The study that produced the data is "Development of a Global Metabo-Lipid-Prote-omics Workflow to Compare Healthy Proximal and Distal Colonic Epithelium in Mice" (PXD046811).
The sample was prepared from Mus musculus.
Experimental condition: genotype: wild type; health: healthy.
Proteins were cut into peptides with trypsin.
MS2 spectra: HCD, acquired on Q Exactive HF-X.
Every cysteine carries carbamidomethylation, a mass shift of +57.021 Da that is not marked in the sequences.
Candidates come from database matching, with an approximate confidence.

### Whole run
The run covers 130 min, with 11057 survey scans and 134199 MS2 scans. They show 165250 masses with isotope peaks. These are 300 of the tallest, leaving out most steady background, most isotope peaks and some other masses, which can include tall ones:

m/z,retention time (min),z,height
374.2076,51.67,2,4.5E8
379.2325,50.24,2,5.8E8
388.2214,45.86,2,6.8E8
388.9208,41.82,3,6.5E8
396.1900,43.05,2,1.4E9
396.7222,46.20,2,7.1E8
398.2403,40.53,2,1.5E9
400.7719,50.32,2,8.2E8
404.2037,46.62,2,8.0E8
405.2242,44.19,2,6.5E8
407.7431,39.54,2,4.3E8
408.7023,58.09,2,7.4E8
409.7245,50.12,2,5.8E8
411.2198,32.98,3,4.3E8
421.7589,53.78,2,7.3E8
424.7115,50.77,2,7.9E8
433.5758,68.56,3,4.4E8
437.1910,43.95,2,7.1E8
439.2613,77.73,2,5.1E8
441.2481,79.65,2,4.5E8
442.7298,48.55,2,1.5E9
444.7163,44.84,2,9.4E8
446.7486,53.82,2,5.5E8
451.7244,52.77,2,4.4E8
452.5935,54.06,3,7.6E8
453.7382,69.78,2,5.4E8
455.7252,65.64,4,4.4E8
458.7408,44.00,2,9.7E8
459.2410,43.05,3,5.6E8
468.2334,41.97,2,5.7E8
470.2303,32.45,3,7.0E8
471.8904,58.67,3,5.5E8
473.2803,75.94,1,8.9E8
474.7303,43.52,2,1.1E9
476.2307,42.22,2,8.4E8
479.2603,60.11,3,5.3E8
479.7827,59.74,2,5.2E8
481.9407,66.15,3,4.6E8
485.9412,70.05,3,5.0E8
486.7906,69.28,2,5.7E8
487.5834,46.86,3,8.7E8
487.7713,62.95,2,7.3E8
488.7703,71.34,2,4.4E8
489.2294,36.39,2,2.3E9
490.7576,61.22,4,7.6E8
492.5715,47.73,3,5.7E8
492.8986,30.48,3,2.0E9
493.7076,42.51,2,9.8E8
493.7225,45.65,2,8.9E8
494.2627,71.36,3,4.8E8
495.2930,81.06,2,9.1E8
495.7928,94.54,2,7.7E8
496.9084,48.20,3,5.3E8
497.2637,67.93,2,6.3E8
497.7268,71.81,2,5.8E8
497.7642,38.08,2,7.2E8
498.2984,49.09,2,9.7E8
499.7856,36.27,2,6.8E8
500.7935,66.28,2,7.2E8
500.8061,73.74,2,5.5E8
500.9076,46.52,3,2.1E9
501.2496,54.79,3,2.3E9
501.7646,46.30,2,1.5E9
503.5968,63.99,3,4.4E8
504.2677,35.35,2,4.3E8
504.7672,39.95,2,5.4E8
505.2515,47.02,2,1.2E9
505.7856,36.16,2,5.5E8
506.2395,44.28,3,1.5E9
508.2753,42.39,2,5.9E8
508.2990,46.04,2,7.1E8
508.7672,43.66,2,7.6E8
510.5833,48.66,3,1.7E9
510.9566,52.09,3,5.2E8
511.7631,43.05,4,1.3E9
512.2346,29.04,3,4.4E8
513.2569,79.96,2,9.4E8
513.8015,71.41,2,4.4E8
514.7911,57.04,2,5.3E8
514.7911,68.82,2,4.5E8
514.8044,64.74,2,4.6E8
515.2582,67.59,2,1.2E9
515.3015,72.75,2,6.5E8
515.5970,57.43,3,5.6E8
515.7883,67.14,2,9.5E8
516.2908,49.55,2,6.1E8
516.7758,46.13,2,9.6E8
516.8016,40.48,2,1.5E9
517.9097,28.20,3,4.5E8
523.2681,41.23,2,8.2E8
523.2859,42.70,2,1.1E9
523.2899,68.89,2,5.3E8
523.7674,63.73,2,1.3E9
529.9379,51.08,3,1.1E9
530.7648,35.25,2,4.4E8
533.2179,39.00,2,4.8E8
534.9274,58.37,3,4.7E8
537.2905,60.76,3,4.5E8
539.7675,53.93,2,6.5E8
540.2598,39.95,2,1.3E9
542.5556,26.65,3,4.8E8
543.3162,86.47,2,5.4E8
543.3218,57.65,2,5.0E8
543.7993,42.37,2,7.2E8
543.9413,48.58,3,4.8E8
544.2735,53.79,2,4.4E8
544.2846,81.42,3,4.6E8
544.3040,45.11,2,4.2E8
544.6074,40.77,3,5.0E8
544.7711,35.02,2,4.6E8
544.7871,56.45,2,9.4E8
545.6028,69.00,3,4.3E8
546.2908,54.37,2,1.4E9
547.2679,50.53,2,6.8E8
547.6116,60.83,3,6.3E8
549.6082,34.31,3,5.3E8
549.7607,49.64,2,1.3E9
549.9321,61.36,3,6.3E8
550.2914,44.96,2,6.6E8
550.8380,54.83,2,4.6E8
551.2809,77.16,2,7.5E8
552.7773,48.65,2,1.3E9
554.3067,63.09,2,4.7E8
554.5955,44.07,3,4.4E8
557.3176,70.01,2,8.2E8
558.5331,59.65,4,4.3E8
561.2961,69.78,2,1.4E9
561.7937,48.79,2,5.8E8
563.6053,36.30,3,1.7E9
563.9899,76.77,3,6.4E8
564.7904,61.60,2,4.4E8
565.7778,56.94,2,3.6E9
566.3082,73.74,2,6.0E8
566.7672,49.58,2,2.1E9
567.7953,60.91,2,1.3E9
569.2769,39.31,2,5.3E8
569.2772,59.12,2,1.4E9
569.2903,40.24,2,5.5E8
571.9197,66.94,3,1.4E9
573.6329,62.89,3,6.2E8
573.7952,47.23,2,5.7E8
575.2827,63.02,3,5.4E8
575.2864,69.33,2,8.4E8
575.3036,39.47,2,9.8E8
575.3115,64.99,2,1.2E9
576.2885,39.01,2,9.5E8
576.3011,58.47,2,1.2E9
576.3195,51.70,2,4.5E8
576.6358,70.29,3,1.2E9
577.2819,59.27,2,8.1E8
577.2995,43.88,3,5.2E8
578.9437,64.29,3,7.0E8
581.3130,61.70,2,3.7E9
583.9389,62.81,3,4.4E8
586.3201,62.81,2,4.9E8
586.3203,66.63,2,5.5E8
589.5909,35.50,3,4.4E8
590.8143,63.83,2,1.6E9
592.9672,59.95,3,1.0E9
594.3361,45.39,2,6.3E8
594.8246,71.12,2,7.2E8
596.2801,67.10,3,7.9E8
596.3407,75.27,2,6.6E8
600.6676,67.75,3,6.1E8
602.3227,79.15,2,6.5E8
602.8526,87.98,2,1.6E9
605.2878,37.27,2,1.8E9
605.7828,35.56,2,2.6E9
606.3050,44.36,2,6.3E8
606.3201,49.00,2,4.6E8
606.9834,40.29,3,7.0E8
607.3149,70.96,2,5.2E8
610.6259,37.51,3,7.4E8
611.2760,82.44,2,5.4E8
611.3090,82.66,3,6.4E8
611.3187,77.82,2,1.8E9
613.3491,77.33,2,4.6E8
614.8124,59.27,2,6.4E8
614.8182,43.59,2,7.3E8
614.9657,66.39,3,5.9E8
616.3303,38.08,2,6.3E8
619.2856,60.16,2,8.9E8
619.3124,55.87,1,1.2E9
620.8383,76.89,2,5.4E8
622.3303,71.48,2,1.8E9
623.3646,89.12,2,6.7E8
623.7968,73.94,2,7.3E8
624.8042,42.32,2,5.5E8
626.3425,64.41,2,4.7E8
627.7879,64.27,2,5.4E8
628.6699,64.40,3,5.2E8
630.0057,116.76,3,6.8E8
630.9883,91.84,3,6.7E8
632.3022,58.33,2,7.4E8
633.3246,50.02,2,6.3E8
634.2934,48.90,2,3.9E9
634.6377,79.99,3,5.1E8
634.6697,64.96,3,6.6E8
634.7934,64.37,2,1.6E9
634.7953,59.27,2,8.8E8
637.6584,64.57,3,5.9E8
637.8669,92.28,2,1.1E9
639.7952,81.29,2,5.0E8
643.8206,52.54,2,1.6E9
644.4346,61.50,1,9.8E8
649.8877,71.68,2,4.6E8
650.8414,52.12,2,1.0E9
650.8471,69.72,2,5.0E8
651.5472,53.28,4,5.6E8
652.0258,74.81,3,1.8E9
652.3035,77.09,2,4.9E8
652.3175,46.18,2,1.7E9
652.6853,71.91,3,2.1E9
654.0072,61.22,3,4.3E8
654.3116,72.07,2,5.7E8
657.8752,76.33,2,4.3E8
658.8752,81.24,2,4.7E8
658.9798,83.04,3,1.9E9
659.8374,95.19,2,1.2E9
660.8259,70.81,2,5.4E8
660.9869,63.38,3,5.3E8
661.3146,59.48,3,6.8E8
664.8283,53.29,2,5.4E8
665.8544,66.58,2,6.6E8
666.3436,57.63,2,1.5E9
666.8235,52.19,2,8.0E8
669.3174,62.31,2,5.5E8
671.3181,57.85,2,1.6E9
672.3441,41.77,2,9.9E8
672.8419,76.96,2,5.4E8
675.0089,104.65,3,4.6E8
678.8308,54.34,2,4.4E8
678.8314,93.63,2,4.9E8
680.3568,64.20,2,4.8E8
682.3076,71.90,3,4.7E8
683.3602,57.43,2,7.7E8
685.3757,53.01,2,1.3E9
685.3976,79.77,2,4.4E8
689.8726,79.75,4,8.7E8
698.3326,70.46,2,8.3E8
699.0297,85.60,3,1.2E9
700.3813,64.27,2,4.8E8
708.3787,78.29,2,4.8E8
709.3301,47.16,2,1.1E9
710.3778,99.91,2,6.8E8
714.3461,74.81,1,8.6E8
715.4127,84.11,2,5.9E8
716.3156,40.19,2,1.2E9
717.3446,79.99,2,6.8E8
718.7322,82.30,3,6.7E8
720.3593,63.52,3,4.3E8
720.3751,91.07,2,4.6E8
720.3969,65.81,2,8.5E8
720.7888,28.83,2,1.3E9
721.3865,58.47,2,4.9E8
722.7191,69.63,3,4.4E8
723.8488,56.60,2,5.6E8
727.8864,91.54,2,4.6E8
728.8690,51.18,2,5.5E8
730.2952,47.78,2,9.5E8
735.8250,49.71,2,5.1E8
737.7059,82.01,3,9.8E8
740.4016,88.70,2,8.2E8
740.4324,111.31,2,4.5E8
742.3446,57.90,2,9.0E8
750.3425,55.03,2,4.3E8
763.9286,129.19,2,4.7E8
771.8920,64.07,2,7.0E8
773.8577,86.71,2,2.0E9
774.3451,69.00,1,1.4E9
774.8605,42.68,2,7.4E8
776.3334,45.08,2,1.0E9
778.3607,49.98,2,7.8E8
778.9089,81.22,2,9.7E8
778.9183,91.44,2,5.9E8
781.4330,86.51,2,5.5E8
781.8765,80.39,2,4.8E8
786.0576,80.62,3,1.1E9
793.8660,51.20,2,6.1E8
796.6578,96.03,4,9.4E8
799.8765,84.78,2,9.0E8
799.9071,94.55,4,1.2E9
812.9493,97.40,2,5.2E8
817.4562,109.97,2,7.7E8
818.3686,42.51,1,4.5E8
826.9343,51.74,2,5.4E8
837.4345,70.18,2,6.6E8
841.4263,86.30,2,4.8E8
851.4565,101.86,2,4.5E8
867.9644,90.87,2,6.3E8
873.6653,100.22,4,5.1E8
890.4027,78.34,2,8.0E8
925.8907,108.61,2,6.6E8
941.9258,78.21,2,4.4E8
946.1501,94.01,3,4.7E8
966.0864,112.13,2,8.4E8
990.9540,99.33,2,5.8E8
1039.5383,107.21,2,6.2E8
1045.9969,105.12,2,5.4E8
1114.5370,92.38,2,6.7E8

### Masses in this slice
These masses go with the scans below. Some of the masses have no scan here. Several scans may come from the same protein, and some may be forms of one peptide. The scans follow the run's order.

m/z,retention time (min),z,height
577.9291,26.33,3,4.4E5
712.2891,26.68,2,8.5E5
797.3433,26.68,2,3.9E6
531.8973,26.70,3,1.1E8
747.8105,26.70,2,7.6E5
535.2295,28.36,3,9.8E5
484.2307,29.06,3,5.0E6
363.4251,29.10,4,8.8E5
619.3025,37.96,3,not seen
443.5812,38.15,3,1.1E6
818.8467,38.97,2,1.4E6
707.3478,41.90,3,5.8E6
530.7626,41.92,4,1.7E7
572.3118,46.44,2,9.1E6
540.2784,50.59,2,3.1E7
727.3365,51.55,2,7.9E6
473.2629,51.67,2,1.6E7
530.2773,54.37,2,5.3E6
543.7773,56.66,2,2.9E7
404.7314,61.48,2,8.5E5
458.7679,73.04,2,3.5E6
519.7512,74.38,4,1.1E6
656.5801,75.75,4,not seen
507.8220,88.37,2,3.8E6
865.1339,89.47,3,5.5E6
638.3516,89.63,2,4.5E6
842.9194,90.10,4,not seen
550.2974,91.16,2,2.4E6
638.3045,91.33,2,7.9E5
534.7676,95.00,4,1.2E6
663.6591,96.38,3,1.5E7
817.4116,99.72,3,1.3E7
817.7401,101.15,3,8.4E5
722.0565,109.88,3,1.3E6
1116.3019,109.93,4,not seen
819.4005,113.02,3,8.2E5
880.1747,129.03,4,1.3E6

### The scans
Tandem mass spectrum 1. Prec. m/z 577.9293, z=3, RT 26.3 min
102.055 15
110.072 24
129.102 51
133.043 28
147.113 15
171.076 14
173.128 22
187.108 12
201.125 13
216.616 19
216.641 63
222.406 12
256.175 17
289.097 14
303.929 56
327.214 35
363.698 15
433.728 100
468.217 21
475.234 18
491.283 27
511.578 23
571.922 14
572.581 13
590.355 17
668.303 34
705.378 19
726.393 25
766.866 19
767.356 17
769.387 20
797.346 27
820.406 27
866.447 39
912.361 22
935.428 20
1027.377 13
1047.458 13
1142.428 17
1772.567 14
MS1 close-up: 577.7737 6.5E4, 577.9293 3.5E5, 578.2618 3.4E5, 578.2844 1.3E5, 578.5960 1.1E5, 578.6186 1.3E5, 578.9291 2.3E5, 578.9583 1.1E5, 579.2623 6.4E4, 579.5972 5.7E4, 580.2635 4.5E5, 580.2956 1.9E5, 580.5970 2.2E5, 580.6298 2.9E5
Match: RVAED[Dehydrated]DEDDDVDTKK
Estimated confidence: 35%
Other contenders: RVAEDD[Dehydrated]EDDDVDTKK (35%); RVAE[Dehydrated]DDEDDDVDTKK (25%)
Positional isomers that this scan does not fully resolve.
Source protein: Prothymosin alpha (Ptma, P26350)
Assignments, taking the likeliest candidate:
102.055 → E immonium
129.102 → y1-H2O
147.113 → y1
256.175 → b2
327.214 → b3
468.217 → y8^2
491.283 → y4
571.922 → precursor-H2O^3
590.355 → y5
668.303 → b6
705.378 → y6
797.346 → b7
820.406 → y7
912.361 → b8
935.428 → y8
1047.458 → y9-NH3
1142.428 → b10

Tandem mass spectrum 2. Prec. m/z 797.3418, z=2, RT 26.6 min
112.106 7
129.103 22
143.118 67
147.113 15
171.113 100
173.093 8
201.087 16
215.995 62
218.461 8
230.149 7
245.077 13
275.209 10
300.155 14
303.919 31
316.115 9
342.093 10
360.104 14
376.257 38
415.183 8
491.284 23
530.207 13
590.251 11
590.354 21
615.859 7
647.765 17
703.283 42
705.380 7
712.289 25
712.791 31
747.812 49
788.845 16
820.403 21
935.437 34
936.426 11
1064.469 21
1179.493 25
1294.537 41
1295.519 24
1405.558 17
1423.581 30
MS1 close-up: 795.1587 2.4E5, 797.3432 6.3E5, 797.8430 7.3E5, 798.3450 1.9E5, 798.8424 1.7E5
Match: VAEDDEDDDVDTKK
Estimated confidence: 99%
Source protein: Prothymosin alpha (Ptma, P26350)
Assignments:
129.103 → y1-H2O
143.118 → a2
147.113 → y1
171.113 → b2
173.093 → int AE-CO
201.087 → int AE
230.149 → int TK
245.077 → int ED
275.209 → y2
300.155 → b3
316.115 → int AED
342.093 → int EDD-H2O
360.104 → int EDD
376.257 → y3
415.183 → b4
491.284 → y4
530.207 → b5
590.251 → y10^2
590.354 → y5
647.765 → y11^2
703.283 → y12-H2O^2
705.380 → y6
712.289 → y12^2
712.791 → y12^2 M+1
747.812 → y13^2
820.403 → y7
935.437 → y8
1064.469 → y9
1179.493 → y10
1294.537 → y11
1405.558 → y12-H2O
1423.581 → y12

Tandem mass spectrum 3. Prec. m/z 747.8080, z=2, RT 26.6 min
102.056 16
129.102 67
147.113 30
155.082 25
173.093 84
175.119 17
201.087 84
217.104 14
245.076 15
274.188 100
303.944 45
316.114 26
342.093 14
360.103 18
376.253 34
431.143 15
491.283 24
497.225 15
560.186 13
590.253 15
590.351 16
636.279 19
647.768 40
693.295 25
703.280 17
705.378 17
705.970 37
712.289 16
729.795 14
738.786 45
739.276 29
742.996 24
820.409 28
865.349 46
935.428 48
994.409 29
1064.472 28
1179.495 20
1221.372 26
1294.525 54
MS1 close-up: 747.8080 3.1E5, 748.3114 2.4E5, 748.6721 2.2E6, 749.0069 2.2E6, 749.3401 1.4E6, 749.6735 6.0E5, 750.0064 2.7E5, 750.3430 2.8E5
Against scan 2, the neutral mass is about 99.07 Da lighter. The two peak together, so the shorter may have broken off the longer in the ion source. Recurring here: that scan's y7, y8, y9, y10, y10^2, y11, y11^2 and y12^2. Shifted by that mass: scan 2's b3 to 201.087 (b2 here), b4 to 316.114 (b3 here), b5 to 431.143 (b4 here).
Match: AEDDEDDDVDTKK
Estimated confidence: 99%
Source protein: Prothymosin alpha (Ptma, P26350)
Assignments:
102.056 → E immonium
129.102 → y1-H2O
147.113 → y1
173.093 → a2
201.087 → b2
245.076 → int ED
316.114 → b3
342.093 → int EDD-H2O
360.103 → int EDD
376.253 → y3
431.143 → b4
491.283 → y4
560.186 → b5
590.253 → y10^2
590.351 → y5
647.768 → y11^2
703.280 → y12-H2O^2
705.378 → y6
712.289 → y12^2
820.409 → y7
935.428 → y8
1064.472 → y9
1179.495 → y10
1294.525 → y11

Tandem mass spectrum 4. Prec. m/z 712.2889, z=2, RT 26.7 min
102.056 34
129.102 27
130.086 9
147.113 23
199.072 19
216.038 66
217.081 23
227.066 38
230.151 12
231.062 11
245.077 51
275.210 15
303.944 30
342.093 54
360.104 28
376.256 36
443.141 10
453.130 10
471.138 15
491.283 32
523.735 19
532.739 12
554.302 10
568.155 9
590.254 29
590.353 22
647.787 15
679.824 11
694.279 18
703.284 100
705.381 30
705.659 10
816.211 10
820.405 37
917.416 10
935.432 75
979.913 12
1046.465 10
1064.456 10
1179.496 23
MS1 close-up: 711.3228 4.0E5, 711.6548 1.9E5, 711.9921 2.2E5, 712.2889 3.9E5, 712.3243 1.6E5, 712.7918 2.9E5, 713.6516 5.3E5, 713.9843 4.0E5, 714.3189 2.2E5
Against scan 3, this peptide measures about 71.04 Da lighter. The two peak together, so the shorter may have broken off the longer in the ion source. Shared peaks include scan 3's y3, y4, y5, y6, y7, y8, y10 and y10^2. Shifted by that mass: scan 3's b3 to 245.077 (b2 here), b4 to 360.104 (b3 here).
Match: EDDEDDDVDTKK
Estimated confidence: 99%
Source protein: Prothymosin alpha (Ptma, P26350)
Assignments:
102.056 → a1
129.102 → y1-H2O
130.086 → y1-NH3
147.113 → y1
217.081 → a2
227.066 → b2-H2O
230.151 → int TK
231.062 → int DD
245.077 → b2
275.210 → y2
342.093 → b3-H2O
360.104 → b3
376.256 → y3
471.138 → b4-H2O
491.283 → y4
523.735 → y9-H2O^2
532.739 → y9^2
590.254 → y10^2
590.353 → y5
703.284 → precursor-H2O^2
705.381 → y6
816.211 → b7-H2O
820.405 → y7
917.416 → y8-H2O
935.432 → y8
1046.465 → y9-H2O
1179.496 → y10

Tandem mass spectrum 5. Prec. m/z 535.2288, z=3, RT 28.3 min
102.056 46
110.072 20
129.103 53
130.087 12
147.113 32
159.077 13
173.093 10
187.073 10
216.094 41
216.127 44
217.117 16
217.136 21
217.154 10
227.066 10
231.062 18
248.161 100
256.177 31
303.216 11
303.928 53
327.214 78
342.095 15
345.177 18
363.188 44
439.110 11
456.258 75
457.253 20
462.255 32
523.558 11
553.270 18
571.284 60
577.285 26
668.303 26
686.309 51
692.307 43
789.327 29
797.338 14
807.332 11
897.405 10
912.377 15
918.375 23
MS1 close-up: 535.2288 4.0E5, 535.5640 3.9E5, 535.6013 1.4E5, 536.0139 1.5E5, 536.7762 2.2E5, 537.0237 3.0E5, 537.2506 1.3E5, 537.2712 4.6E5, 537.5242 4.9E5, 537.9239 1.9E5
Match: RVAEDDE[Dehydrated]DDDVDTK
Estimated confidence: 45%
Other contenders: RVAEDD[Dehydrated]EDDDVDTK (25%); RVAEDDED[Dehydrated]DDVDTK (10%); RVAED[Dehydrated]DEDDDVDTK (5%)
Positional isomers that this scan does not fully resolve.
Source protein: Prothymosin alpha (Ptma, P26350)
Assignments, taking the likeliest candidate:
102.056 → E immonium
129.103 → y1-H2O
130.087 → y1-NH3
147.113 → y1
173.093 → y3-H2O^2
227.066 → int DE[Dehydrated]
231.062 → int DD
248.161 → y2
256.177 → b2
327.214 → b3
342.095 → int DDE[Dehydrated]
345.177 → y3-H2O
363.188 → y3
456.258 → b4
462.255 → y4
553.270 → b5-H2O
571.284 → b5
577.285 → y5
668.303 → b6-H2O
686.309 → b6
692.307 → y6
789.327 → y7-H2O
797.338 → b7
807.332 → y7
912.377 → b8
918.375 → y8

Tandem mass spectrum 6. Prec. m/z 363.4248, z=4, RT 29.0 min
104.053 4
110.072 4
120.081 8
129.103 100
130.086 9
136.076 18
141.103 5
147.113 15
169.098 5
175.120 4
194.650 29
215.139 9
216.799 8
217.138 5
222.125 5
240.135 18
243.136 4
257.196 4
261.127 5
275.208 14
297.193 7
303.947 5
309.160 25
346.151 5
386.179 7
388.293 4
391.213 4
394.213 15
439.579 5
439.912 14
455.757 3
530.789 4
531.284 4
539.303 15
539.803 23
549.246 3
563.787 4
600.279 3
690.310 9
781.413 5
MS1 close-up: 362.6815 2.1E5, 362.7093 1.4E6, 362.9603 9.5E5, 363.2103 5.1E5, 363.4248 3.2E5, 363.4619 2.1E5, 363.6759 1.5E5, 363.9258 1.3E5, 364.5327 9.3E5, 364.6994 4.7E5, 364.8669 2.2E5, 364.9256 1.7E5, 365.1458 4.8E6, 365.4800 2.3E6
Match: GRGDYDGIGGRGDR
Estimated confidence: 90%
Source protein: ATP-dependent RNA helicase DDX3X (Ddx3x, Q62167)
Assignments:
136.076 → Y immonium
175.120 → y1
243.136 → y4-H2O^2
309.160 → y6^2
386.179 → b4
394.213 → y8^2
549.246 → b5

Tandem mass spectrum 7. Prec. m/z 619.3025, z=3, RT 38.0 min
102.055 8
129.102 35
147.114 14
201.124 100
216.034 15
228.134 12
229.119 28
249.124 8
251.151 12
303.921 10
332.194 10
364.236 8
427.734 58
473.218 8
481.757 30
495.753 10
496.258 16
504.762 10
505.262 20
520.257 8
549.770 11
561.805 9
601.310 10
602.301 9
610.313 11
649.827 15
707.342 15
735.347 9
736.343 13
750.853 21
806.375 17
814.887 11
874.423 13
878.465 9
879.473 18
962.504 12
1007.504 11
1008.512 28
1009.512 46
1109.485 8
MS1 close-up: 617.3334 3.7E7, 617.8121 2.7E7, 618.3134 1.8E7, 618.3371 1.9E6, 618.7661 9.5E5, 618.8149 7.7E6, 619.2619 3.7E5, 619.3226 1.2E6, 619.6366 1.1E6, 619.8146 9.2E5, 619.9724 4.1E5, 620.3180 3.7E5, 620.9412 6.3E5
Match: LNQSDSIEDPNSPAGRR
Estimated confidence: 90%
Source protein: Protein Hook homolog 3 (Hook3, Q8BUK6)
Assignments:
102.055 → E immonium
228.134 → b2
427.734 → y8^2
549.770 → y10^2
649.827 → y12^2
707.342 → y13^2
750.853 → y14^2
806.375 → y15-NH3^2
814.887 → y15^2

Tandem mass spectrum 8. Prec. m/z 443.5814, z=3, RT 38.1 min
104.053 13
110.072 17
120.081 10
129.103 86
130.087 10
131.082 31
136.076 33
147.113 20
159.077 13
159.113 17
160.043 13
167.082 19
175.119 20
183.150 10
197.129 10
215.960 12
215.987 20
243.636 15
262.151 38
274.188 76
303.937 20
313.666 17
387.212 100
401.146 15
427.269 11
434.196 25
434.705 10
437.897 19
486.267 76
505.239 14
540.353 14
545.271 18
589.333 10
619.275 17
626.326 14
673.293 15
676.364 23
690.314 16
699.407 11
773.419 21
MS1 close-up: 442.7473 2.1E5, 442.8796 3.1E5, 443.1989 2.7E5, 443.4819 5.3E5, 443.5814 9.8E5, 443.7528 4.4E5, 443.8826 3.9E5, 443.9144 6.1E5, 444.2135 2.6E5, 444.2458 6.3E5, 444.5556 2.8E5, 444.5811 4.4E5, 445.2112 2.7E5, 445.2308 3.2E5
Match: GKQLIVANAGDSR
Estimated confidence: 99%
Source protein: Protein phosphatase 1G (Ppm1g, Q61074)
Assignments:
175.119 → y1
262.151 → y2
427.269 → b4
434.196 → y4
437.897 → precursor-NH3^3
505.239 → y5
540.353 → b5
619.275 → y6
673.293 → y7-NH3
690.314 → y7

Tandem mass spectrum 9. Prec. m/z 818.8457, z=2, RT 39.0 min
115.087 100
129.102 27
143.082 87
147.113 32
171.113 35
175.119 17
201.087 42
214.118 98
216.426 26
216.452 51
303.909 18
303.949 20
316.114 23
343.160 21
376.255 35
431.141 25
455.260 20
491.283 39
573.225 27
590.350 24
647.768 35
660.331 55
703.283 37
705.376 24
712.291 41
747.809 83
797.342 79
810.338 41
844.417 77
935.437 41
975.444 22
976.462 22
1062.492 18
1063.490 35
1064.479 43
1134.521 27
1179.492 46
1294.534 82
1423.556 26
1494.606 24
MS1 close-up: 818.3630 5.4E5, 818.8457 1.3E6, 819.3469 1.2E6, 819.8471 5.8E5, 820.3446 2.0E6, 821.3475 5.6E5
Compared with scan 2, this peptide measures about 43.01 Da heavier. Recurring here: scan 2's y8, y9, y10, y11, y11^2, y12, y12^2 and y13^2. Shifted by that mass: that scan's b2 to 214.118, b3 to 343.160.
Match: [Carbamyl]-VAEDDEDDDVDTKK
Estimated confidence: 85%
Source protein: Prothymosin alpha (Ptma, P26350)
Assignments:
115.087 → a1
129.102 → y1-H2O
143.082 → b1
147.113 → y1
201.087 → int AE
214.118 → b2
316.114 → int AED
343.160 → b3
376.255 → y3
431.141 → int AEDD
491.283 → y4
590.350 → y5
647.768 → y11^2
703.283 → y12-H2O^2
705.376 → y6
712.291 → y12^2
747.809 → y13^2
810.338 → precursor-NH3^2
935.437 → y8
1064.479 → y9
1179.492 → y10
1294.534 → y11
1423.556 → y12
1494.606 → y13

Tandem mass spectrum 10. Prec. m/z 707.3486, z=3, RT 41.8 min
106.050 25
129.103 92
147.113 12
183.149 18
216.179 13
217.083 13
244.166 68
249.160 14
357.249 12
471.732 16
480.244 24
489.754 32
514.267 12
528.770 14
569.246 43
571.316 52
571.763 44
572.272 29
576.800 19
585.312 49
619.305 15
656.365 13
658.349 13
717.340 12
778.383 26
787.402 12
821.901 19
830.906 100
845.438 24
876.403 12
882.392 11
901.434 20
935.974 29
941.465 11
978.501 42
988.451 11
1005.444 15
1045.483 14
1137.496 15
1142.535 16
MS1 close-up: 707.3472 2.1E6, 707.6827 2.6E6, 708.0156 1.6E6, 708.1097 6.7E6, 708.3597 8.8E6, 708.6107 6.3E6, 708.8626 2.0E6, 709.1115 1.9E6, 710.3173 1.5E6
Match: IKQHLENDPGSNEDADIPK
Estimated confidence: 90%
Source protein: Thioredoxin-like protein 1 (Txnl1, Q8CDN6)
Assignments:
129.103 → y1-H2O
147.113 → y1
244.166 → y2
357.249 → y3
489.754 → b8^2
571.763 → y11^2
658.349 → y6
882.392 → b16^2
901.434 → y8
978.501 → b8
988.451 → y9
1045.483 → y10
1142.535 → y11

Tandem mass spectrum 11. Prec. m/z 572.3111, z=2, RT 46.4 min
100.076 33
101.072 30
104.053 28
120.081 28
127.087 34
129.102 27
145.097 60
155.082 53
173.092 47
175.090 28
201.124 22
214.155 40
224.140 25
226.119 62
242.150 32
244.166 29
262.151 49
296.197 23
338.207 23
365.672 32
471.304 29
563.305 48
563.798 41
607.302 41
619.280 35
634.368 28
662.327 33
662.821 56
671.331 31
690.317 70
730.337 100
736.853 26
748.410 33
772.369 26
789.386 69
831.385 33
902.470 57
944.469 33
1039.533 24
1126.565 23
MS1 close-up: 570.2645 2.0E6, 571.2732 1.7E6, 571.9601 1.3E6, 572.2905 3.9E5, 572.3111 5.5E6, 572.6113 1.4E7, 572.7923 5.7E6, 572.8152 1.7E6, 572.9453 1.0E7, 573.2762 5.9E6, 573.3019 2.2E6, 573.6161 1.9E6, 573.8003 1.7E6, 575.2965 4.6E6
Compared with scan 8, this peptide measures about 185.11 Da lighter. Shared peaks include scan 8's y2, y6 and y7. Moved by the same mass: scan 8's b4 to 242.150 (b2 here).
Match: QLIVANAGDSR
Estimated confidence: 99%
Source protein: Protein phosphatase 1G (Ppm1g, Q61074)
Assignments:
101.072 → a1
214.155 → a2
224.140 → b2-H2O
242.150 → b2
262.151 → y2
338.207 → b3-NH3
563.305 → precursor-H2O^2
563.798 → precursor-NH3^2
619.280 → y6
690.317 → y7
789.386 → y8
902.470 → y9

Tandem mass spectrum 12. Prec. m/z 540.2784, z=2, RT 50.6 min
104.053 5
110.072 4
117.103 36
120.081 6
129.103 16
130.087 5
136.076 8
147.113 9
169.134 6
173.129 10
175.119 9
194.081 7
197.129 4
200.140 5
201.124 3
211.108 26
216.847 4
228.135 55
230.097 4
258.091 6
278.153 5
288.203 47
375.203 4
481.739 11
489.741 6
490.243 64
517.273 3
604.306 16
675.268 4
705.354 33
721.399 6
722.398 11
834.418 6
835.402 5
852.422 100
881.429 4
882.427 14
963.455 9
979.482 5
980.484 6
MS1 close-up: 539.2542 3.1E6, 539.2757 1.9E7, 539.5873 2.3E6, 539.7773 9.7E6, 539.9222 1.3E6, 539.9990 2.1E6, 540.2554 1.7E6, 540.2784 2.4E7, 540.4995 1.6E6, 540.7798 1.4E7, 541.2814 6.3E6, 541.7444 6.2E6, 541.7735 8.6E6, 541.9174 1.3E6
Match: VQFTSNDIR
Estimated confidence: 99%
Source protein: CAR-like soluble protein (Gm1123, Q1RME4)
Assignments:
120.081 → F immonium
175.119 → y1
200.140 → a2
211.108 → b2-NH3
228.135 → b2
288.203 → y2
375.203 → b3
481.739 → y8-H2O^2
517.273 → y4
604.306 → y5
705.354 → y6
834.418 → y7-H2O
835.402 → y7-NH3
852.422 → y7
963.455 → y8-NH3
980.484 → y8

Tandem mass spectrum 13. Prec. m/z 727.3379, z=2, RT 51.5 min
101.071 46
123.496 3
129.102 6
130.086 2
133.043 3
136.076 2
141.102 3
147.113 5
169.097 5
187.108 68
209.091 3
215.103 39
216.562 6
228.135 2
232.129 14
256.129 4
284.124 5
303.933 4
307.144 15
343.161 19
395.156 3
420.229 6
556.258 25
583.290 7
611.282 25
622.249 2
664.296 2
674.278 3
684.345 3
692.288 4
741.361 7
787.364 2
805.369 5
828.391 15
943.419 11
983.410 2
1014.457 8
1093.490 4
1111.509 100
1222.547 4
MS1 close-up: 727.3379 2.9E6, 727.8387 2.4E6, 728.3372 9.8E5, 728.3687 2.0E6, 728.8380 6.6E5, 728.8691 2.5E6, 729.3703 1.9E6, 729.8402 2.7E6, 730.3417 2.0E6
Match: DVQPADSGTYLCK
Estimated confidence: 99%
Source protein: CAR-like soluble protein (Gm1123, Q1RME4)
Assignments:
101.071 → Q immonium
129.102 → y1-H2O
130.086 → y1-NH3
133.043 → C(cam) immonium
136.076 → Y immonium
141.102 → int PA-CO
147.113 → y1
169.097 → int PA
187.108 → a2
215.103 → b2
228.135 → int VQ
284.124 → int PAD
307.144 → y2
343.161 → b3
420.229 → y3
556.258 → y10^2
583.290 → y4
611.282 → y11-H2O^2
684.345 → y5
741.361 → y6
828.391 → y7
943.419 → y8
1014.457 → y9
1093.490 → y10-H2O
1111.509 → y10
1222.547 → y11-NH3

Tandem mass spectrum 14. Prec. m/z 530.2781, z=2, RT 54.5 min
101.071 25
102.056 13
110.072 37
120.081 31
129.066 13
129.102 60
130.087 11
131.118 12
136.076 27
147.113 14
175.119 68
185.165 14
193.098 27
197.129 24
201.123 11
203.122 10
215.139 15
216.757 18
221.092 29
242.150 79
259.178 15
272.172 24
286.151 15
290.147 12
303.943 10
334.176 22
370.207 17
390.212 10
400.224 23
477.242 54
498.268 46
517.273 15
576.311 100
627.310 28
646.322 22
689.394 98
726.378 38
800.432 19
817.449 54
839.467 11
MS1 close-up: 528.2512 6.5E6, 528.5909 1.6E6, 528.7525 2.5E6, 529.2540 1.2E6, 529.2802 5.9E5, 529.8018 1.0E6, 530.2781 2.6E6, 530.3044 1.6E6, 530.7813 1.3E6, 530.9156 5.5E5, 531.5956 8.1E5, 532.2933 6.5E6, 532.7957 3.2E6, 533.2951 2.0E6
Match: GYLVEPEPR
Estimated confidence: 99%
Source protein: RIKEN cDNA D630039A03 gene (D630039A03Rik, Q8K0M7)
Assignments:
102.056 → E immonium
136.076 → Y immonium
175.119 → y1
193.098 → a2
221.092 → b2
272.172 → y2
334.176 → b3
498.268 → y4
627.310 → y5
726.378 → y6
839.467 → y7

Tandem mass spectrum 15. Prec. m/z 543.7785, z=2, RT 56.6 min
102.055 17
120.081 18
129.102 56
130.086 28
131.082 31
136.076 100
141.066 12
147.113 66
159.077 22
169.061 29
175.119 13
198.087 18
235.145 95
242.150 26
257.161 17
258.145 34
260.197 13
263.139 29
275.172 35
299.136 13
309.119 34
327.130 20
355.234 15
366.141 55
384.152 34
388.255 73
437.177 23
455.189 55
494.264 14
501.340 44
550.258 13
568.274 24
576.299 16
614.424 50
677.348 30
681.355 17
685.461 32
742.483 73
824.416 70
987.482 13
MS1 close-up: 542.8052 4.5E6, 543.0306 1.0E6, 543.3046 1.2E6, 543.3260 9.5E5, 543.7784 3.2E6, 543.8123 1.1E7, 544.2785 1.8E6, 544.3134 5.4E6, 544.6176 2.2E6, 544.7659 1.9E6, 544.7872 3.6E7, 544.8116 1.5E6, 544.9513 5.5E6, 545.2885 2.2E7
Match: VYFTSNDIK
Estimated confidence: 99%
Source protein: CAR-like soluble protein (Gm1123, Q1RME4)
Assignments:
120.081 → F immonium
129.102 → y1-H2O
130.086 → y1-NH3
136.076 → Y immonium
147.113 → y1
235.145 → a2
260.197 → y2
263.139 → b2
576.299 → y5
677.348 → y6
824.416 → y7
987.482 → y8

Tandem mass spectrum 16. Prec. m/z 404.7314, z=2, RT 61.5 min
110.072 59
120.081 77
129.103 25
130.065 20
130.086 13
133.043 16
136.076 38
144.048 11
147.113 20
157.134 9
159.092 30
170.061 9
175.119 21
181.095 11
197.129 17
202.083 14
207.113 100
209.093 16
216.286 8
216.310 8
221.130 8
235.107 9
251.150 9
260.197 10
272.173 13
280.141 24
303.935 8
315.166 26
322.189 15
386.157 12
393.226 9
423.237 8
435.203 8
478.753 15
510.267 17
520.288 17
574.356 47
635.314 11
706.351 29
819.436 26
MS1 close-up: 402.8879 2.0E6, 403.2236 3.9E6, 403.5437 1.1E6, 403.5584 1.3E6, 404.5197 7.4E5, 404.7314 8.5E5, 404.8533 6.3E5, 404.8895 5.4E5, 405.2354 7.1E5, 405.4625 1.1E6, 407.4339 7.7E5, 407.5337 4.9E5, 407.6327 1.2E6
Match: YADAKLK
Estimated confidence: 40%
Other contenders: SFSNLIK (15%)
More than one sequence is compatible with the scan.
Assignments, taking the likeliest candidate:
129.103 → y1-H2O
130.086 → y1-NH3
136.076 → Y immonium
147.113 → y1
207.113 → a2
235.107 → b2
260.197 → y2
315.166 → int DAK
574.356 → y5

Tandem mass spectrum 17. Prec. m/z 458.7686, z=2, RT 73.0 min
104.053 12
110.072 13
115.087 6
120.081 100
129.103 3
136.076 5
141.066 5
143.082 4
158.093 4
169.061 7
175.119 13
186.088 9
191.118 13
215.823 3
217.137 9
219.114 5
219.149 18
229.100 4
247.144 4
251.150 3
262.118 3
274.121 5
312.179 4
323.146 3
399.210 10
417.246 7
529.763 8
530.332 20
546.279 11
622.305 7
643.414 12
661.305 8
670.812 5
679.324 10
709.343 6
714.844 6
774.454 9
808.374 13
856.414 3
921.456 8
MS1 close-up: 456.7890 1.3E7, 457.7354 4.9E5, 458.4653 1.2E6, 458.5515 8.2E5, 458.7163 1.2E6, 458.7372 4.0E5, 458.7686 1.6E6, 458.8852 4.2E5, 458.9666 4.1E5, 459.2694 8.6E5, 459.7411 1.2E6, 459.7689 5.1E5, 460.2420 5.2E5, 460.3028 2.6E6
Match: AAMILLER
Estimated confidence: 99%
Source protein: Ribokinase (Rbks, Q8R1Q9)
Assignments:
104.053 → M immonium
115.087 → a2
143.082 → b2
158.093 → y1-NH3
175.119 → y1
274.121 → b3
417.246 → y3
530.332 → y4
643.414 → y5
774.454 → y6

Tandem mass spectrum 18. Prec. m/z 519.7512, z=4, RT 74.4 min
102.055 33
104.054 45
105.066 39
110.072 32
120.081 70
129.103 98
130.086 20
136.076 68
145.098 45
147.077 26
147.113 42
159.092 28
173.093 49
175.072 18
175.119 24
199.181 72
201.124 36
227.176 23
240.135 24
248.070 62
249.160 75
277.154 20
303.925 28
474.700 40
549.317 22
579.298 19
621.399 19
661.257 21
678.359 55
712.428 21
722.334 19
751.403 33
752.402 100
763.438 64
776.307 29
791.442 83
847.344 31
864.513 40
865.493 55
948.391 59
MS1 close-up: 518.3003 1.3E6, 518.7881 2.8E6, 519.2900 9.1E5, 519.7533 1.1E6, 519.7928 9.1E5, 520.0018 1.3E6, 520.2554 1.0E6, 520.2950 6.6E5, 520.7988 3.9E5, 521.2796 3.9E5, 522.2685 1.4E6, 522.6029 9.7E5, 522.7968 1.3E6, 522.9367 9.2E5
Match: IIEKDIMEGVTADDHMMK
Estimated confidence: 90%
Source protein: DBIRD complex subunit ZNF326 (Znf326, O88291)
Assignments:
102.055 → E immonium
104.054 → M immonium
110.072 → H immonium
129.103 → y1-H2O
130.086 → y1-NH3
147.113 → y1
199.181 → a2
227.176 → b2
474.700 → y8^2
712.428 → b6
776.307 → y6
847.344 → y7
948.391 → y8

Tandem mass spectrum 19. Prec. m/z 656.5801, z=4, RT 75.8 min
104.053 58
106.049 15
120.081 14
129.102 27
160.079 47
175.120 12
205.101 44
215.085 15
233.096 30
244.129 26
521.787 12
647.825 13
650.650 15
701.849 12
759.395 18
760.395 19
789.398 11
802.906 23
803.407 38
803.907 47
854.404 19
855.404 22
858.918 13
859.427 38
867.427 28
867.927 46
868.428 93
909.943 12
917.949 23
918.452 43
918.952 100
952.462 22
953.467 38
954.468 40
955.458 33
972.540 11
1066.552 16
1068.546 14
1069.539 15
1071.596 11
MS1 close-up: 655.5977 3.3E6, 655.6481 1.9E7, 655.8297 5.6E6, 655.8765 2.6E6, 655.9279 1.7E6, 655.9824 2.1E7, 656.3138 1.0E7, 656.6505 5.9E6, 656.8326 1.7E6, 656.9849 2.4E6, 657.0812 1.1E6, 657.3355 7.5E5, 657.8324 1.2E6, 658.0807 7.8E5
Match: unknown

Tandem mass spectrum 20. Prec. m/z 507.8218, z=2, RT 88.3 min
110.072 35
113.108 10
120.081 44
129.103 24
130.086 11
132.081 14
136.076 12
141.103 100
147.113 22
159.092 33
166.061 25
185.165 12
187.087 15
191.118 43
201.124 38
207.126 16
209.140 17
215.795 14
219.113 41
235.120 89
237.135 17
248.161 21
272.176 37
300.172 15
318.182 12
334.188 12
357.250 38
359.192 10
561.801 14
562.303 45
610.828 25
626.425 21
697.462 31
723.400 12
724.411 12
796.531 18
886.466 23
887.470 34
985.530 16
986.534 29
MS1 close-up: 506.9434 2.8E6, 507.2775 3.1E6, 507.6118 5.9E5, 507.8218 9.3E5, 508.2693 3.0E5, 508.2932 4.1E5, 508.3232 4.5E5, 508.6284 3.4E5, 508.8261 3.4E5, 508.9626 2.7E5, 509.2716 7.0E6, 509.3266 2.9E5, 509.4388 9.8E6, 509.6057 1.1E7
Match: AFVAGVLPLK
Estimated confidence: 99%
Source protein: RNA 3'-terminal phosphate cyclase (RtcA, Q9D7H3)
Assignments:
120.081 → F immonium
129.103 → y1-H2O
130.086 → y1-NH3
147.113 → y1
191.118 → a2
219.113 → b2
300.172 → b3-H2O
318.182 → b3
357.250 → y3
626.425 → y6
697.462 → y7
796.531 → y8

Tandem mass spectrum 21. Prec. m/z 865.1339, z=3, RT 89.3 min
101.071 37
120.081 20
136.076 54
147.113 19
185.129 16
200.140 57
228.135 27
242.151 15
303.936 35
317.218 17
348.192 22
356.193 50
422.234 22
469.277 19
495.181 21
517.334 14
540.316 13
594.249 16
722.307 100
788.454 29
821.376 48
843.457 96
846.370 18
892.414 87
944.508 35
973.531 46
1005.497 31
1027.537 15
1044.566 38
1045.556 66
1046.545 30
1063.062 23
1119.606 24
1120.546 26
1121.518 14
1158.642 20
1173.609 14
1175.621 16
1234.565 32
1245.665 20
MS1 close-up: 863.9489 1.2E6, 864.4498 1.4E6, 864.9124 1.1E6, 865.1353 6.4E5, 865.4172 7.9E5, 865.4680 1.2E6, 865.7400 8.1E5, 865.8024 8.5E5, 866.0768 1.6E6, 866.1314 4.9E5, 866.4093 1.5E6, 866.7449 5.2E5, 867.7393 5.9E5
Match: NLQLAVTDHIGSVSITTPEQTIQK
Estimated confidence: 90%
Source protein: CAR-like soluble protein (Gm1123, Q1RME4)
Assignments:
101.071 → Q immonium
147.113 → y1
200.140 → a2
228.135 → b2
356.193 → b3
422.234 → y7^2
469.277 → b4
540.316 → b5
843.457 → y7
944.508 → y8
1027.537 → y19^2
1045.556 → y9
1063.062 → y20^2
1119.606 → y21^2
1158.642 → y10
1245.665 → y11
Apparently also in the isolation window: AHEPTYFTVDCTEAGQGDVSIGIK/3 at m/z 865.74, with y3 317.218, y5 517.334, y8 788.454, y10 973.531, y11 1044.566, y12 1173.609

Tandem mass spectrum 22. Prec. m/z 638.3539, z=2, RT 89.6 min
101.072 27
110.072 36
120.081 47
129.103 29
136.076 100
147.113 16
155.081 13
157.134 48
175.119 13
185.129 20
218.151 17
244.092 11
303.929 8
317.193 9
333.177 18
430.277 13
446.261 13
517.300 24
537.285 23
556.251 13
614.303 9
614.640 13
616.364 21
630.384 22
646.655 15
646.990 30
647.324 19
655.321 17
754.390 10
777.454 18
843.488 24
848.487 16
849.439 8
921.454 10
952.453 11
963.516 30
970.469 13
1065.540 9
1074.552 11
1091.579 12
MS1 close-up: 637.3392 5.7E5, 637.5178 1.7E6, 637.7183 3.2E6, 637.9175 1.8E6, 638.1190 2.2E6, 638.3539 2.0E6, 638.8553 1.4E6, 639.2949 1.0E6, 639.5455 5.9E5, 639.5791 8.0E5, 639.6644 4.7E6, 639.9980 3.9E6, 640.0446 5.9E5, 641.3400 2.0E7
Match: ALQDAFLAIDAK
Estimated confidence: 99%
Source protein: Protein phosphatase 1G (Ppm1g, Q61074)
Assignments:
101.072 → Q immonium
120.081 → F immonium
129.103 → y1-H2O
147.113 → y1
157.134 → a2
185.129 → b2
218.151 → y2
244.092 → int QD
333.177 → y3
446.261 → y4
517.300 → y5
537.285 → y10-H2O^2
630.384 → y6
777.454 → y7
848.487 → y8
963.516 → y9
1074.552 → y10-NH3
1091.579 → y10
Apparently also in the isolation window: GDVFHVVDTLYPGSGPGHGHSSHGGLWLAAR/5 at m/z 637.52, with y1 175.119, y3 317.193, y4 430.277, b5 556.251, b6 655.321, b7 754.390, y8 843.488, b9 970.469

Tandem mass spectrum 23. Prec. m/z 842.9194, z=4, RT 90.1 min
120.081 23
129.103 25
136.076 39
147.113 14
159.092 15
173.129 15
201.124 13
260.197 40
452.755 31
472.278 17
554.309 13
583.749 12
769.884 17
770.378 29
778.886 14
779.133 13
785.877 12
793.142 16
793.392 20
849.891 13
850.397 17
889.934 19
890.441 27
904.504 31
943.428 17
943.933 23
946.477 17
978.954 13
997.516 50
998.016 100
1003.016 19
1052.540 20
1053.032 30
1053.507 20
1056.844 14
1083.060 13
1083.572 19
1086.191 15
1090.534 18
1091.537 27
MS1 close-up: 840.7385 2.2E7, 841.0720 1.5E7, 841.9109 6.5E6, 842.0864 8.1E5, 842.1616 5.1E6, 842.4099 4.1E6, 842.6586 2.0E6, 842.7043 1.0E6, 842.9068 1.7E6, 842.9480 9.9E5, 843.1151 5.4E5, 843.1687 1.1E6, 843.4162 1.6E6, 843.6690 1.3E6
Match: LSGPNNEAMDHVVILYSADKIHDDVYPDLK
Estimated confidence: 90%
Source protein: CAR-like soluble protein (Gm1123, Q1RME4)
Assignments:
129.103 → y1-H2O
136.076 → Y immonium
147.113 → y1
173.129 → a2
201.124 → b2
260.197 → y2
472.278 → y4
583.749 → b11^2
889.934 → y15^2
890.441 → y15^2 M+1
946.477 → y16^2
1003.016 → y17^2
1056.844 → y28^3

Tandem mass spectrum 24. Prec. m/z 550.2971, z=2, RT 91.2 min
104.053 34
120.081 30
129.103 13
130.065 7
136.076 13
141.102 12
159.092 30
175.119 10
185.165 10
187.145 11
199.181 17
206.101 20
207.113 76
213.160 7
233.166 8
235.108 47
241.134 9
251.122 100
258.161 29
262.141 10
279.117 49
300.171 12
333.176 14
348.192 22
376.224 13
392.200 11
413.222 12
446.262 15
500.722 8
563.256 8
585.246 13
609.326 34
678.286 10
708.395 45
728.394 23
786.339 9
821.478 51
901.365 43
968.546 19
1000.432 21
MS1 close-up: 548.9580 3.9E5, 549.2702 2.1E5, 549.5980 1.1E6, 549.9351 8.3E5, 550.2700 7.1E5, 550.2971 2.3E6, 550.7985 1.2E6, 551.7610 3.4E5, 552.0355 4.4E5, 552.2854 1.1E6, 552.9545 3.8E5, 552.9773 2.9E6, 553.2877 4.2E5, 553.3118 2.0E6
Match: MFIVYLADK
Estimated confidence: 99%
Source protein: CAR-like soluble protein (Gm1123, Q1RME4)
Assignments:
104.053 → M immonium
120.081 → F immonium
129.103 → y1-H2O
136.076 → Y immonium
185.165 → int IV-CO
213.160 → int IV
251.122 → a2
262.141 → y2
279.117 → b2
333.176 → y3
348.192 → int YLA
376.224 → int IVY
392.200 → b3
446.262 → y4
609.326 → y5
708.395 → y6
821.478 → y7
968.546 → y8

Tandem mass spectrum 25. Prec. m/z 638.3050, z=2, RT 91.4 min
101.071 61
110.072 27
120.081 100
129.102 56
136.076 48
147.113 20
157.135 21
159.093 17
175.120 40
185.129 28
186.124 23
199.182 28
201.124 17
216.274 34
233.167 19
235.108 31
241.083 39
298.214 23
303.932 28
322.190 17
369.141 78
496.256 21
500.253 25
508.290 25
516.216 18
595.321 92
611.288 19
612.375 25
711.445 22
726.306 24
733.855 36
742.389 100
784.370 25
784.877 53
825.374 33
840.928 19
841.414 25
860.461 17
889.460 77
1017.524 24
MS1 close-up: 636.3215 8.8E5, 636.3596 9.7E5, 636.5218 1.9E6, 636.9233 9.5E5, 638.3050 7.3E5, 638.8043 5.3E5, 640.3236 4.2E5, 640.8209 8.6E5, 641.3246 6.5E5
Match: EEQFFSSVFR
Estimated confidence: 99%
Source protein: tRNA wybutosine-synthesizing protein 5 (Tyw5, A2RSX7)
Assignments:
101.071 → Q immonium
120.081 → F immonium
175.120 → y1
235.108 → int FS
241.083 → b2-H2O
322.190 → y2
369.141 → b3-H2O
500.253 → y8-H2O^2
508.290 → y4
516.216 → b4-H2O
595.321 → y5
742.389 → y6
889.460 → y7
1017.524 → y8

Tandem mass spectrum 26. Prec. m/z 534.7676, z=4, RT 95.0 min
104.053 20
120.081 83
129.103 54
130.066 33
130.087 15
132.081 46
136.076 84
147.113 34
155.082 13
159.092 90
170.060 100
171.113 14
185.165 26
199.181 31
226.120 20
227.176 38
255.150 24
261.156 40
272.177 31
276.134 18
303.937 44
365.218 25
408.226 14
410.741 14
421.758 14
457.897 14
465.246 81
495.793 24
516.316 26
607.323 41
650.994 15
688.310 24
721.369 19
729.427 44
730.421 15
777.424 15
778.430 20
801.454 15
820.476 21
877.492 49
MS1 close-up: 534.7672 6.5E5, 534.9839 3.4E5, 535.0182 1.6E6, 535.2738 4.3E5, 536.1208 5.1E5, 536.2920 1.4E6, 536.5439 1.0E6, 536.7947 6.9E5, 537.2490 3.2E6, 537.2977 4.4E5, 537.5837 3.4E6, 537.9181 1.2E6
Match: WLDGFRKWYYNAAGFNK
Estimated confidence: 90%
Source protein: Cytochrome b-c1 complex subunit 7 (Uqcrb, Q9D855)
Assignments:
120.081 → F immonium
129.103 → y1-H2O
130.087 → y1-NH3
136.076 → Y immonium
147.113 → y1
159.092 → W immonium
261.156 → y2
272.177 → a2
276.134 → int AGF
408.226 → y3
465.246 → y4
607.323 → y6
721.369 → y7

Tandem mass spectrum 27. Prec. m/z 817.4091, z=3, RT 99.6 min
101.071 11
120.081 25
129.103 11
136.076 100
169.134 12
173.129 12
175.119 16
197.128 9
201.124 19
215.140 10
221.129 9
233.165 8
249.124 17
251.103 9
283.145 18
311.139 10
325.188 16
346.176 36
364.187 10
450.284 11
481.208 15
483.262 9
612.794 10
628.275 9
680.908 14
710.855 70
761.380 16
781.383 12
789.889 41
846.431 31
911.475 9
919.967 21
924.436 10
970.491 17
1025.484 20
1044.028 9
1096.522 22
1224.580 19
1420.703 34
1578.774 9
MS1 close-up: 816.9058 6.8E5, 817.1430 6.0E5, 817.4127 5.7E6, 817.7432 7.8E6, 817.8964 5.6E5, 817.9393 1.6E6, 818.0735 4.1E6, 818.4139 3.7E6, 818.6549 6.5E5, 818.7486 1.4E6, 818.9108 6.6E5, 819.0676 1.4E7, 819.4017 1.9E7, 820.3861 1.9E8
Match: ISYFTFIGTPVQATNMNDFKR
Estimated confidence: 99%
Source protein: Thioredoxin-like protein 1 (Txnl1, Q8CDN6)
Assignments:
101.071 → Q immonium
120.081 → F immonium
136.076 → Y immonium
169.134 → int PV-CO
173.129 → a2
175.119 → y1
197.128 → int PV
201.124 → b2
221.129 → int FT-CO
249.124 → int FT
251.103 → int SY
283.145 → int YF-CO
311.139 → int YF
325.188 → int PVQ
346.176 → b3-H2O
364.187 → b3
450.284 → y3
612.794 → y10^2
710.855 → y12^2
761.380 → y13^2
781.383 → y14-NH3^2
789.889 → y14^2
846.431 → y15^2
911.475 → b8-H2O
919.967 → y16^2
924.436 → y7
970.491 → y17^2
1025.484 → y8
1044.028 → y18^2
1096.522 → y9
1224.580 → y10
1420.703 → y12
1578.774 → y14

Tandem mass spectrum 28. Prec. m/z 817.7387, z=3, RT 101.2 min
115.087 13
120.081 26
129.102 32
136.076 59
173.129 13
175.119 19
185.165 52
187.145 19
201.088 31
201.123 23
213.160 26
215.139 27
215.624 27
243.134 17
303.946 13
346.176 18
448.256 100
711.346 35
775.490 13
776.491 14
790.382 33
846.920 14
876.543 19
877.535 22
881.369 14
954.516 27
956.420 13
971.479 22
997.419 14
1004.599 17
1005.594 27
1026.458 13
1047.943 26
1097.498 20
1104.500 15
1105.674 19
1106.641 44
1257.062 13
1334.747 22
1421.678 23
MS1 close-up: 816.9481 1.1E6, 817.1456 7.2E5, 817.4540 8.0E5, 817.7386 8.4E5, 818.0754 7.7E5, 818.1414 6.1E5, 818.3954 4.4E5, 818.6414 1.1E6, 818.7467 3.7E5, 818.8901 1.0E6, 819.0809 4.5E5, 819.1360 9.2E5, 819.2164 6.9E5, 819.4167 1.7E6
Match: ISYFTFIGTPVQATN[Deamidated]MNDFKR
Estimated confidence: 45%
Other contenders: ISYFTFIGTPVQATNMN[Deamidated]DFKR (40%)
Positional isomers that this scan does not fully resolve.
Source protein: Thioredoxin-like protein 1 (Txnl1, Q8CDN6)
Assignments, taking the likeliest candidate:
120.081 → F immonium
136.076 → Y immonium
173.129 → a2
175.119 → y1
201.123 → b2
346.176 → b3-H2O
711.346 → y12^2
790.382 → y14^2
846.920 → y15^2
1026.458 → y8
1097.498 → y9
1421.678 → y12

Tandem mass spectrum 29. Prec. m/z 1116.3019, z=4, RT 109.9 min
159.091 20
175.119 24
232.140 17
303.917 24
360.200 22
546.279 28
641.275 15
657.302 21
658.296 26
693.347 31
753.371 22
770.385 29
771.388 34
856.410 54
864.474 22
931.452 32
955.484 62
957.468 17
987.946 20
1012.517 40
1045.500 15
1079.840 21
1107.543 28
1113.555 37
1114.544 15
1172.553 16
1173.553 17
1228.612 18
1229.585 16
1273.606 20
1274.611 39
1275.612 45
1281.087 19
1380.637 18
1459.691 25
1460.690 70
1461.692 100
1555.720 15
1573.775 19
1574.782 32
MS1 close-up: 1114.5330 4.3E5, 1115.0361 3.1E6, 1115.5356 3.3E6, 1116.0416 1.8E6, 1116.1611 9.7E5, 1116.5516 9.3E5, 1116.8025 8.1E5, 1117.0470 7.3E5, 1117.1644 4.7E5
Match: ARGETVHLPCTFTLSPEDHGPLFIDWMQLTGPQNEVVNR
Estimated confidence: 60%
Source protein: CAR-like soluble protein (Gm1123, Q1RME4), if the peptide is right
Assignments:
159.091 → W immonium
175.119 → y1
864.474 → b8
931.452 → y24^3
955.484 → y8
1012.517 → y9
1113.555 → y10
1114.544 → y29^3
1273.606 → b23-NH3^2
1274.611 → y22-H2O^2
Apparently also in the isolation window: GWGDQLIWTQTYEEALYR/2 at m/z 1115.04, with b6 657.302, b7 770.385, y9 1172.553, y11 1459.691

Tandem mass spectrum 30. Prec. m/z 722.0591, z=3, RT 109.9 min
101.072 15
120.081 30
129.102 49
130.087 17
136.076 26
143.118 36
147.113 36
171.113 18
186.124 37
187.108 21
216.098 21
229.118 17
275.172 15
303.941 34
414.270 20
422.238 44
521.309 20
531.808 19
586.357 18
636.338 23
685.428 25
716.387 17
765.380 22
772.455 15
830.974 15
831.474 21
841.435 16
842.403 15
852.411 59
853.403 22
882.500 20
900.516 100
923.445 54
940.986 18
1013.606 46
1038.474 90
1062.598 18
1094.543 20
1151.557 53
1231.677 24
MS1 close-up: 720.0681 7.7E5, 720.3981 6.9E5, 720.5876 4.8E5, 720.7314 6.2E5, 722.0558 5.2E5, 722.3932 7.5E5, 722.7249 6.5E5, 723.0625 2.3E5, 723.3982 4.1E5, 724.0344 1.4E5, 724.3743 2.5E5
Match: KTAIATVSQILDASEDVFQK
Estimated confidence: 99%
Source protein: Adhesion G-protein coupled receptor G7 (Adgrg7, Q8BM96)
Assignments:
101.072 → Q immonium
120.081 → F immonium
129.102 → y1-H2O
130.087 → y1-NH3
147.113 → y1
187.108 → int VS
216.098 → int SQ
229.118 → int LD
275.172 → y2
414.270 → b4
422.238 → y3
521.309 → y4
586.357 → b6
636.338 → y5
685.428 → b7
716.387 → precursor-NH3^3
765.380 → y6
772.455 → b8
852.411 → y7
882.500 → b9-H2O
900.516 → b9
923.445 → y8
1013.606 → b10
1038.474 → y9
1151.557 → y10

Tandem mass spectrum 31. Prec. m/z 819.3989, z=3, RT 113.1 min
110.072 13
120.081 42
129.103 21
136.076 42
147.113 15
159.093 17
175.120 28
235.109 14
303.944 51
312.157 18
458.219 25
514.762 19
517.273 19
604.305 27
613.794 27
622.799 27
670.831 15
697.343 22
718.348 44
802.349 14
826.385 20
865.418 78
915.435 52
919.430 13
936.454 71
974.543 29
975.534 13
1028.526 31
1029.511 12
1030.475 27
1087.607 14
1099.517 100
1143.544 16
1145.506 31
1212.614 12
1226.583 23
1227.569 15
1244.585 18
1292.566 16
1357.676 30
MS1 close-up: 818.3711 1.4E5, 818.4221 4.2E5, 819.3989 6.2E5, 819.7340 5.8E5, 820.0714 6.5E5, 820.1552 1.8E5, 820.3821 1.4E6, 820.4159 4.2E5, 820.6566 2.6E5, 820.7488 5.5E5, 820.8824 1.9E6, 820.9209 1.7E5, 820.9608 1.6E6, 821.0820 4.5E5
Match: DTDRQWLIDTLYAFNSGAVDR
Estimated confidence: 99%
Source protein: 26S proteasome non-ATPase regulatory subunit 13 (Psmd13, Q9WVJ2)
Assignments:
120.081 → F immonium
136.076 → Y immonium
159.093 → W immonium
175.120 → y1
235.109 → int YA
458.219 → b7^2
514.762 → b8^2
517.273 → y5
604.305 → y6
613.794 → b10-H2O^2
622.799 → b10^2
670.831 → b11-NH3^2
718.348 → y7
802.349 → b6
865.418 → y8
915.435 → b7
919.430 → y9-NH3
936.454 → y9
1028.526 → b8
1099.517 → y10
1143.544 → b9
1226.583 → b10-H2O
1227.569 → b10-NH3
1244.585 → b10
1357.676 → b11

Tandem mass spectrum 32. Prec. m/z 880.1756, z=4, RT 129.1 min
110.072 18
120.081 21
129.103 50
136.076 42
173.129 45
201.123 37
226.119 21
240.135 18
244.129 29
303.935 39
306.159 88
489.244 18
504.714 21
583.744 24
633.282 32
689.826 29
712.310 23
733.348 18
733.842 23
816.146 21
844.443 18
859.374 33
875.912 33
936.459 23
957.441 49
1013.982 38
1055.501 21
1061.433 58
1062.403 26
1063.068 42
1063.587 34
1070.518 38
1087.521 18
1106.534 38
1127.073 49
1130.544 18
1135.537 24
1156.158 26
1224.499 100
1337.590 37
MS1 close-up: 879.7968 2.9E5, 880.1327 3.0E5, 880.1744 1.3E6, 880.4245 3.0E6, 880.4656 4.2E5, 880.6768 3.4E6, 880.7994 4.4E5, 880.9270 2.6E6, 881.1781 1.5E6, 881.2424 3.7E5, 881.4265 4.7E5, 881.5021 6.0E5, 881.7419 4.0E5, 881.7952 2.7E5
Match: LSGPNNEAMDHVIILYAVDKIYSDFYQDMR
Estimated confidence: 99%
Source protein: CAR-like soluble protein (Gm1123, Q1RME4)
Assignments:
110.072 → H immonium
120.081 → F immonium
136.076 → Y immonium
173.129 → a2
201.123 → b2
240.135 → b3-H2O
244.129 → int DK
306.159 → y2
583.744 → b11^2
633.282 → b12^2
689.826 → b13^2
712.310 → y5
733.348 → y11^2
859.374 → y6
875.912 → y14^2
957.441 → y15^2
1013.982 → y16^2
1061.433 → y8
1070.518 → y17^2
1087.521 → y27^3
1106.534 → y28^3
1127.073 → y18^2
1135.537 → y29^3
1224.499 → y9
1337.590 → y10

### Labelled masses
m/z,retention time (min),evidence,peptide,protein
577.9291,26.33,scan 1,RVAED[Dehydrated]DEDDDVDTKK (site uncertain),Ptma
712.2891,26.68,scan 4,EDDEDDDVDTKK,Ptma
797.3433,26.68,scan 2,VAEDDEDDDVDTKK,Ptma
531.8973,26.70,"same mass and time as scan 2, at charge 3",VAEDDEDDDVDTKK,Ptma
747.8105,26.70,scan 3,AEDDEDDDVDTKK,Ptma
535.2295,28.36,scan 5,RVAEDDE[Dehydrated]DDDVDTK (site uncertain),Ptma
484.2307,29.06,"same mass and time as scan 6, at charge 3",GRGDYDGIGGRGDR,Ddx3x
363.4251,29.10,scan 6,GRGDYDGIGGRGDR,Ddx3x
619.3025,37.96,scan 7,LNQSDSIEDPNSPAGRR,Hook3
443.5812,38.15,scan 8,GKQLIVANAGDSR,Ppm1g
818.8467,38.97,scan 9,[Carbamyl]-VAEDDEDDDVDTKK,Ptma
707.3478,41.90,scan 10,IKQHLENDPGSNEDADIPK,Txnl1
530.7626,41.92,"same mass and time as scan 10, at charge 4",IKQHLENDPGSNEDADIPK,Txnl1
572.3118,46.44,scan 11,QLIVANAGDSR,Ppm1g
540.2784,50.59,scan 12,VQFTSNDIR,CAR-like soluble protein (Q1RME4)
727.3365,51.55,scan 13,DVQPADSGTYLCK,CAR-like soluble protein (Q1RME4)
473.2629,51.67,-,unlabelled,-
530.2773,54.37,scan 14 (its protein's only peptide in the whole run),GYLVEPEPR,RIKEN cDNA D630039A03 gene (Q8K0M7) (rests on one peptide)
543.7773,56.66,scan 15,VYFTSNDIK,CAR-like soluble protein (Q1RME4)
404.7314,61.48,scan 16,YADAKLK (only a guess),-
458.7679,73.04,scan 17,AAMILLER,Rbks
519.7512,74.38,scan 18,IIEKDIMEGVTADDHMMK,Znf326
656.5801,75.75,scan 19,unlabelled,-
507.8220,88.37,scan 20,AFVAGVLPLK,RtcA
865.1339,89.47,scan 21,NLQLAVTDHIGSVSITTPEQTIQK,CAR-like soluble protein (Q1RME4)
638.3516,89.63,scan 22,ALQDAFLAIDAK,Ppm1g
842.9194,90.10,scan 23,LSGPNNEAMDHVVILYSADKIHDDVYPDLK,CAR-like soluble protein (Q1RME4)
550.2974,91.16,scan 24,MFIVYLADK,CAR-like soluble protein (Q1RME4)
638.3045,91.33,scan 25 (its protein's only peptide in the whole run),EEQFFSSVFR,Tyw5 (rests on one peptide)
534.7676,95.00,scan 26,WLDGFRKWYYNAAGFNK,Uqcrb
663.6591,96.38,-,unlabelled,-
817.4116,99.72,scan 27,ISYFTFIGTPVQATNMNDFKR,Txnl1
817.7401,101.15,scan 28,ISYFTFIGTPVQATN[Deamidated]MNDFKR (site uncertain),Txnl1
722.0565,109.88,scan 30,KTAIATVSQILDASEDVFQK,Adgrg7
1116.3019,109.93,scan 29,ARGETVHLPCTFTLSPEDHGPLFIDWMQLTGPQNEVVNR (uncertain),"CAR-like soluble protein (Q1RME4), if the peptide is right"
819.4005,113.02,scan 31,DTDRQWLIDTLYAFNSGAVDR,Psmd13
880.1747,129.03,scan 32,LSGPNNEAMDHVIILYAVDKIYSDFYQDMR,CAR-like soluble protein (Q1RME4)

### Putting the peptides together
- Scans 1, 2, 3, 4, 5 and 9: 5 peptides of Prothymosin alpha (Ptma, P26350). These scans cover residues 90-104 of its 111 residues.
- Scans 8, 11 and 22: 3 peptides of Protein phosphatase 1G (Ppm1g, Q61074). These scans cover residues 93-104 and 335-347 of its 542 residues.
- Scans 10, 27 and 28: 2 peptides of Thioredoxin-like protein 1 (Txnl1, Q8CDN6). These scans cover residues 103-121 and 260-280 of its 289 residues.
- Scans 12, 13, 15, 21, 23, 24 and 32: 7 peptides of CAR-like soluble protein (Gm1123, Q1RME4). These scans cover residues 60-89, 110-122, 185-214, 217-225, 258-281, 321-329 and 342-350 of its 390 residues. Scan 29 may belong here too.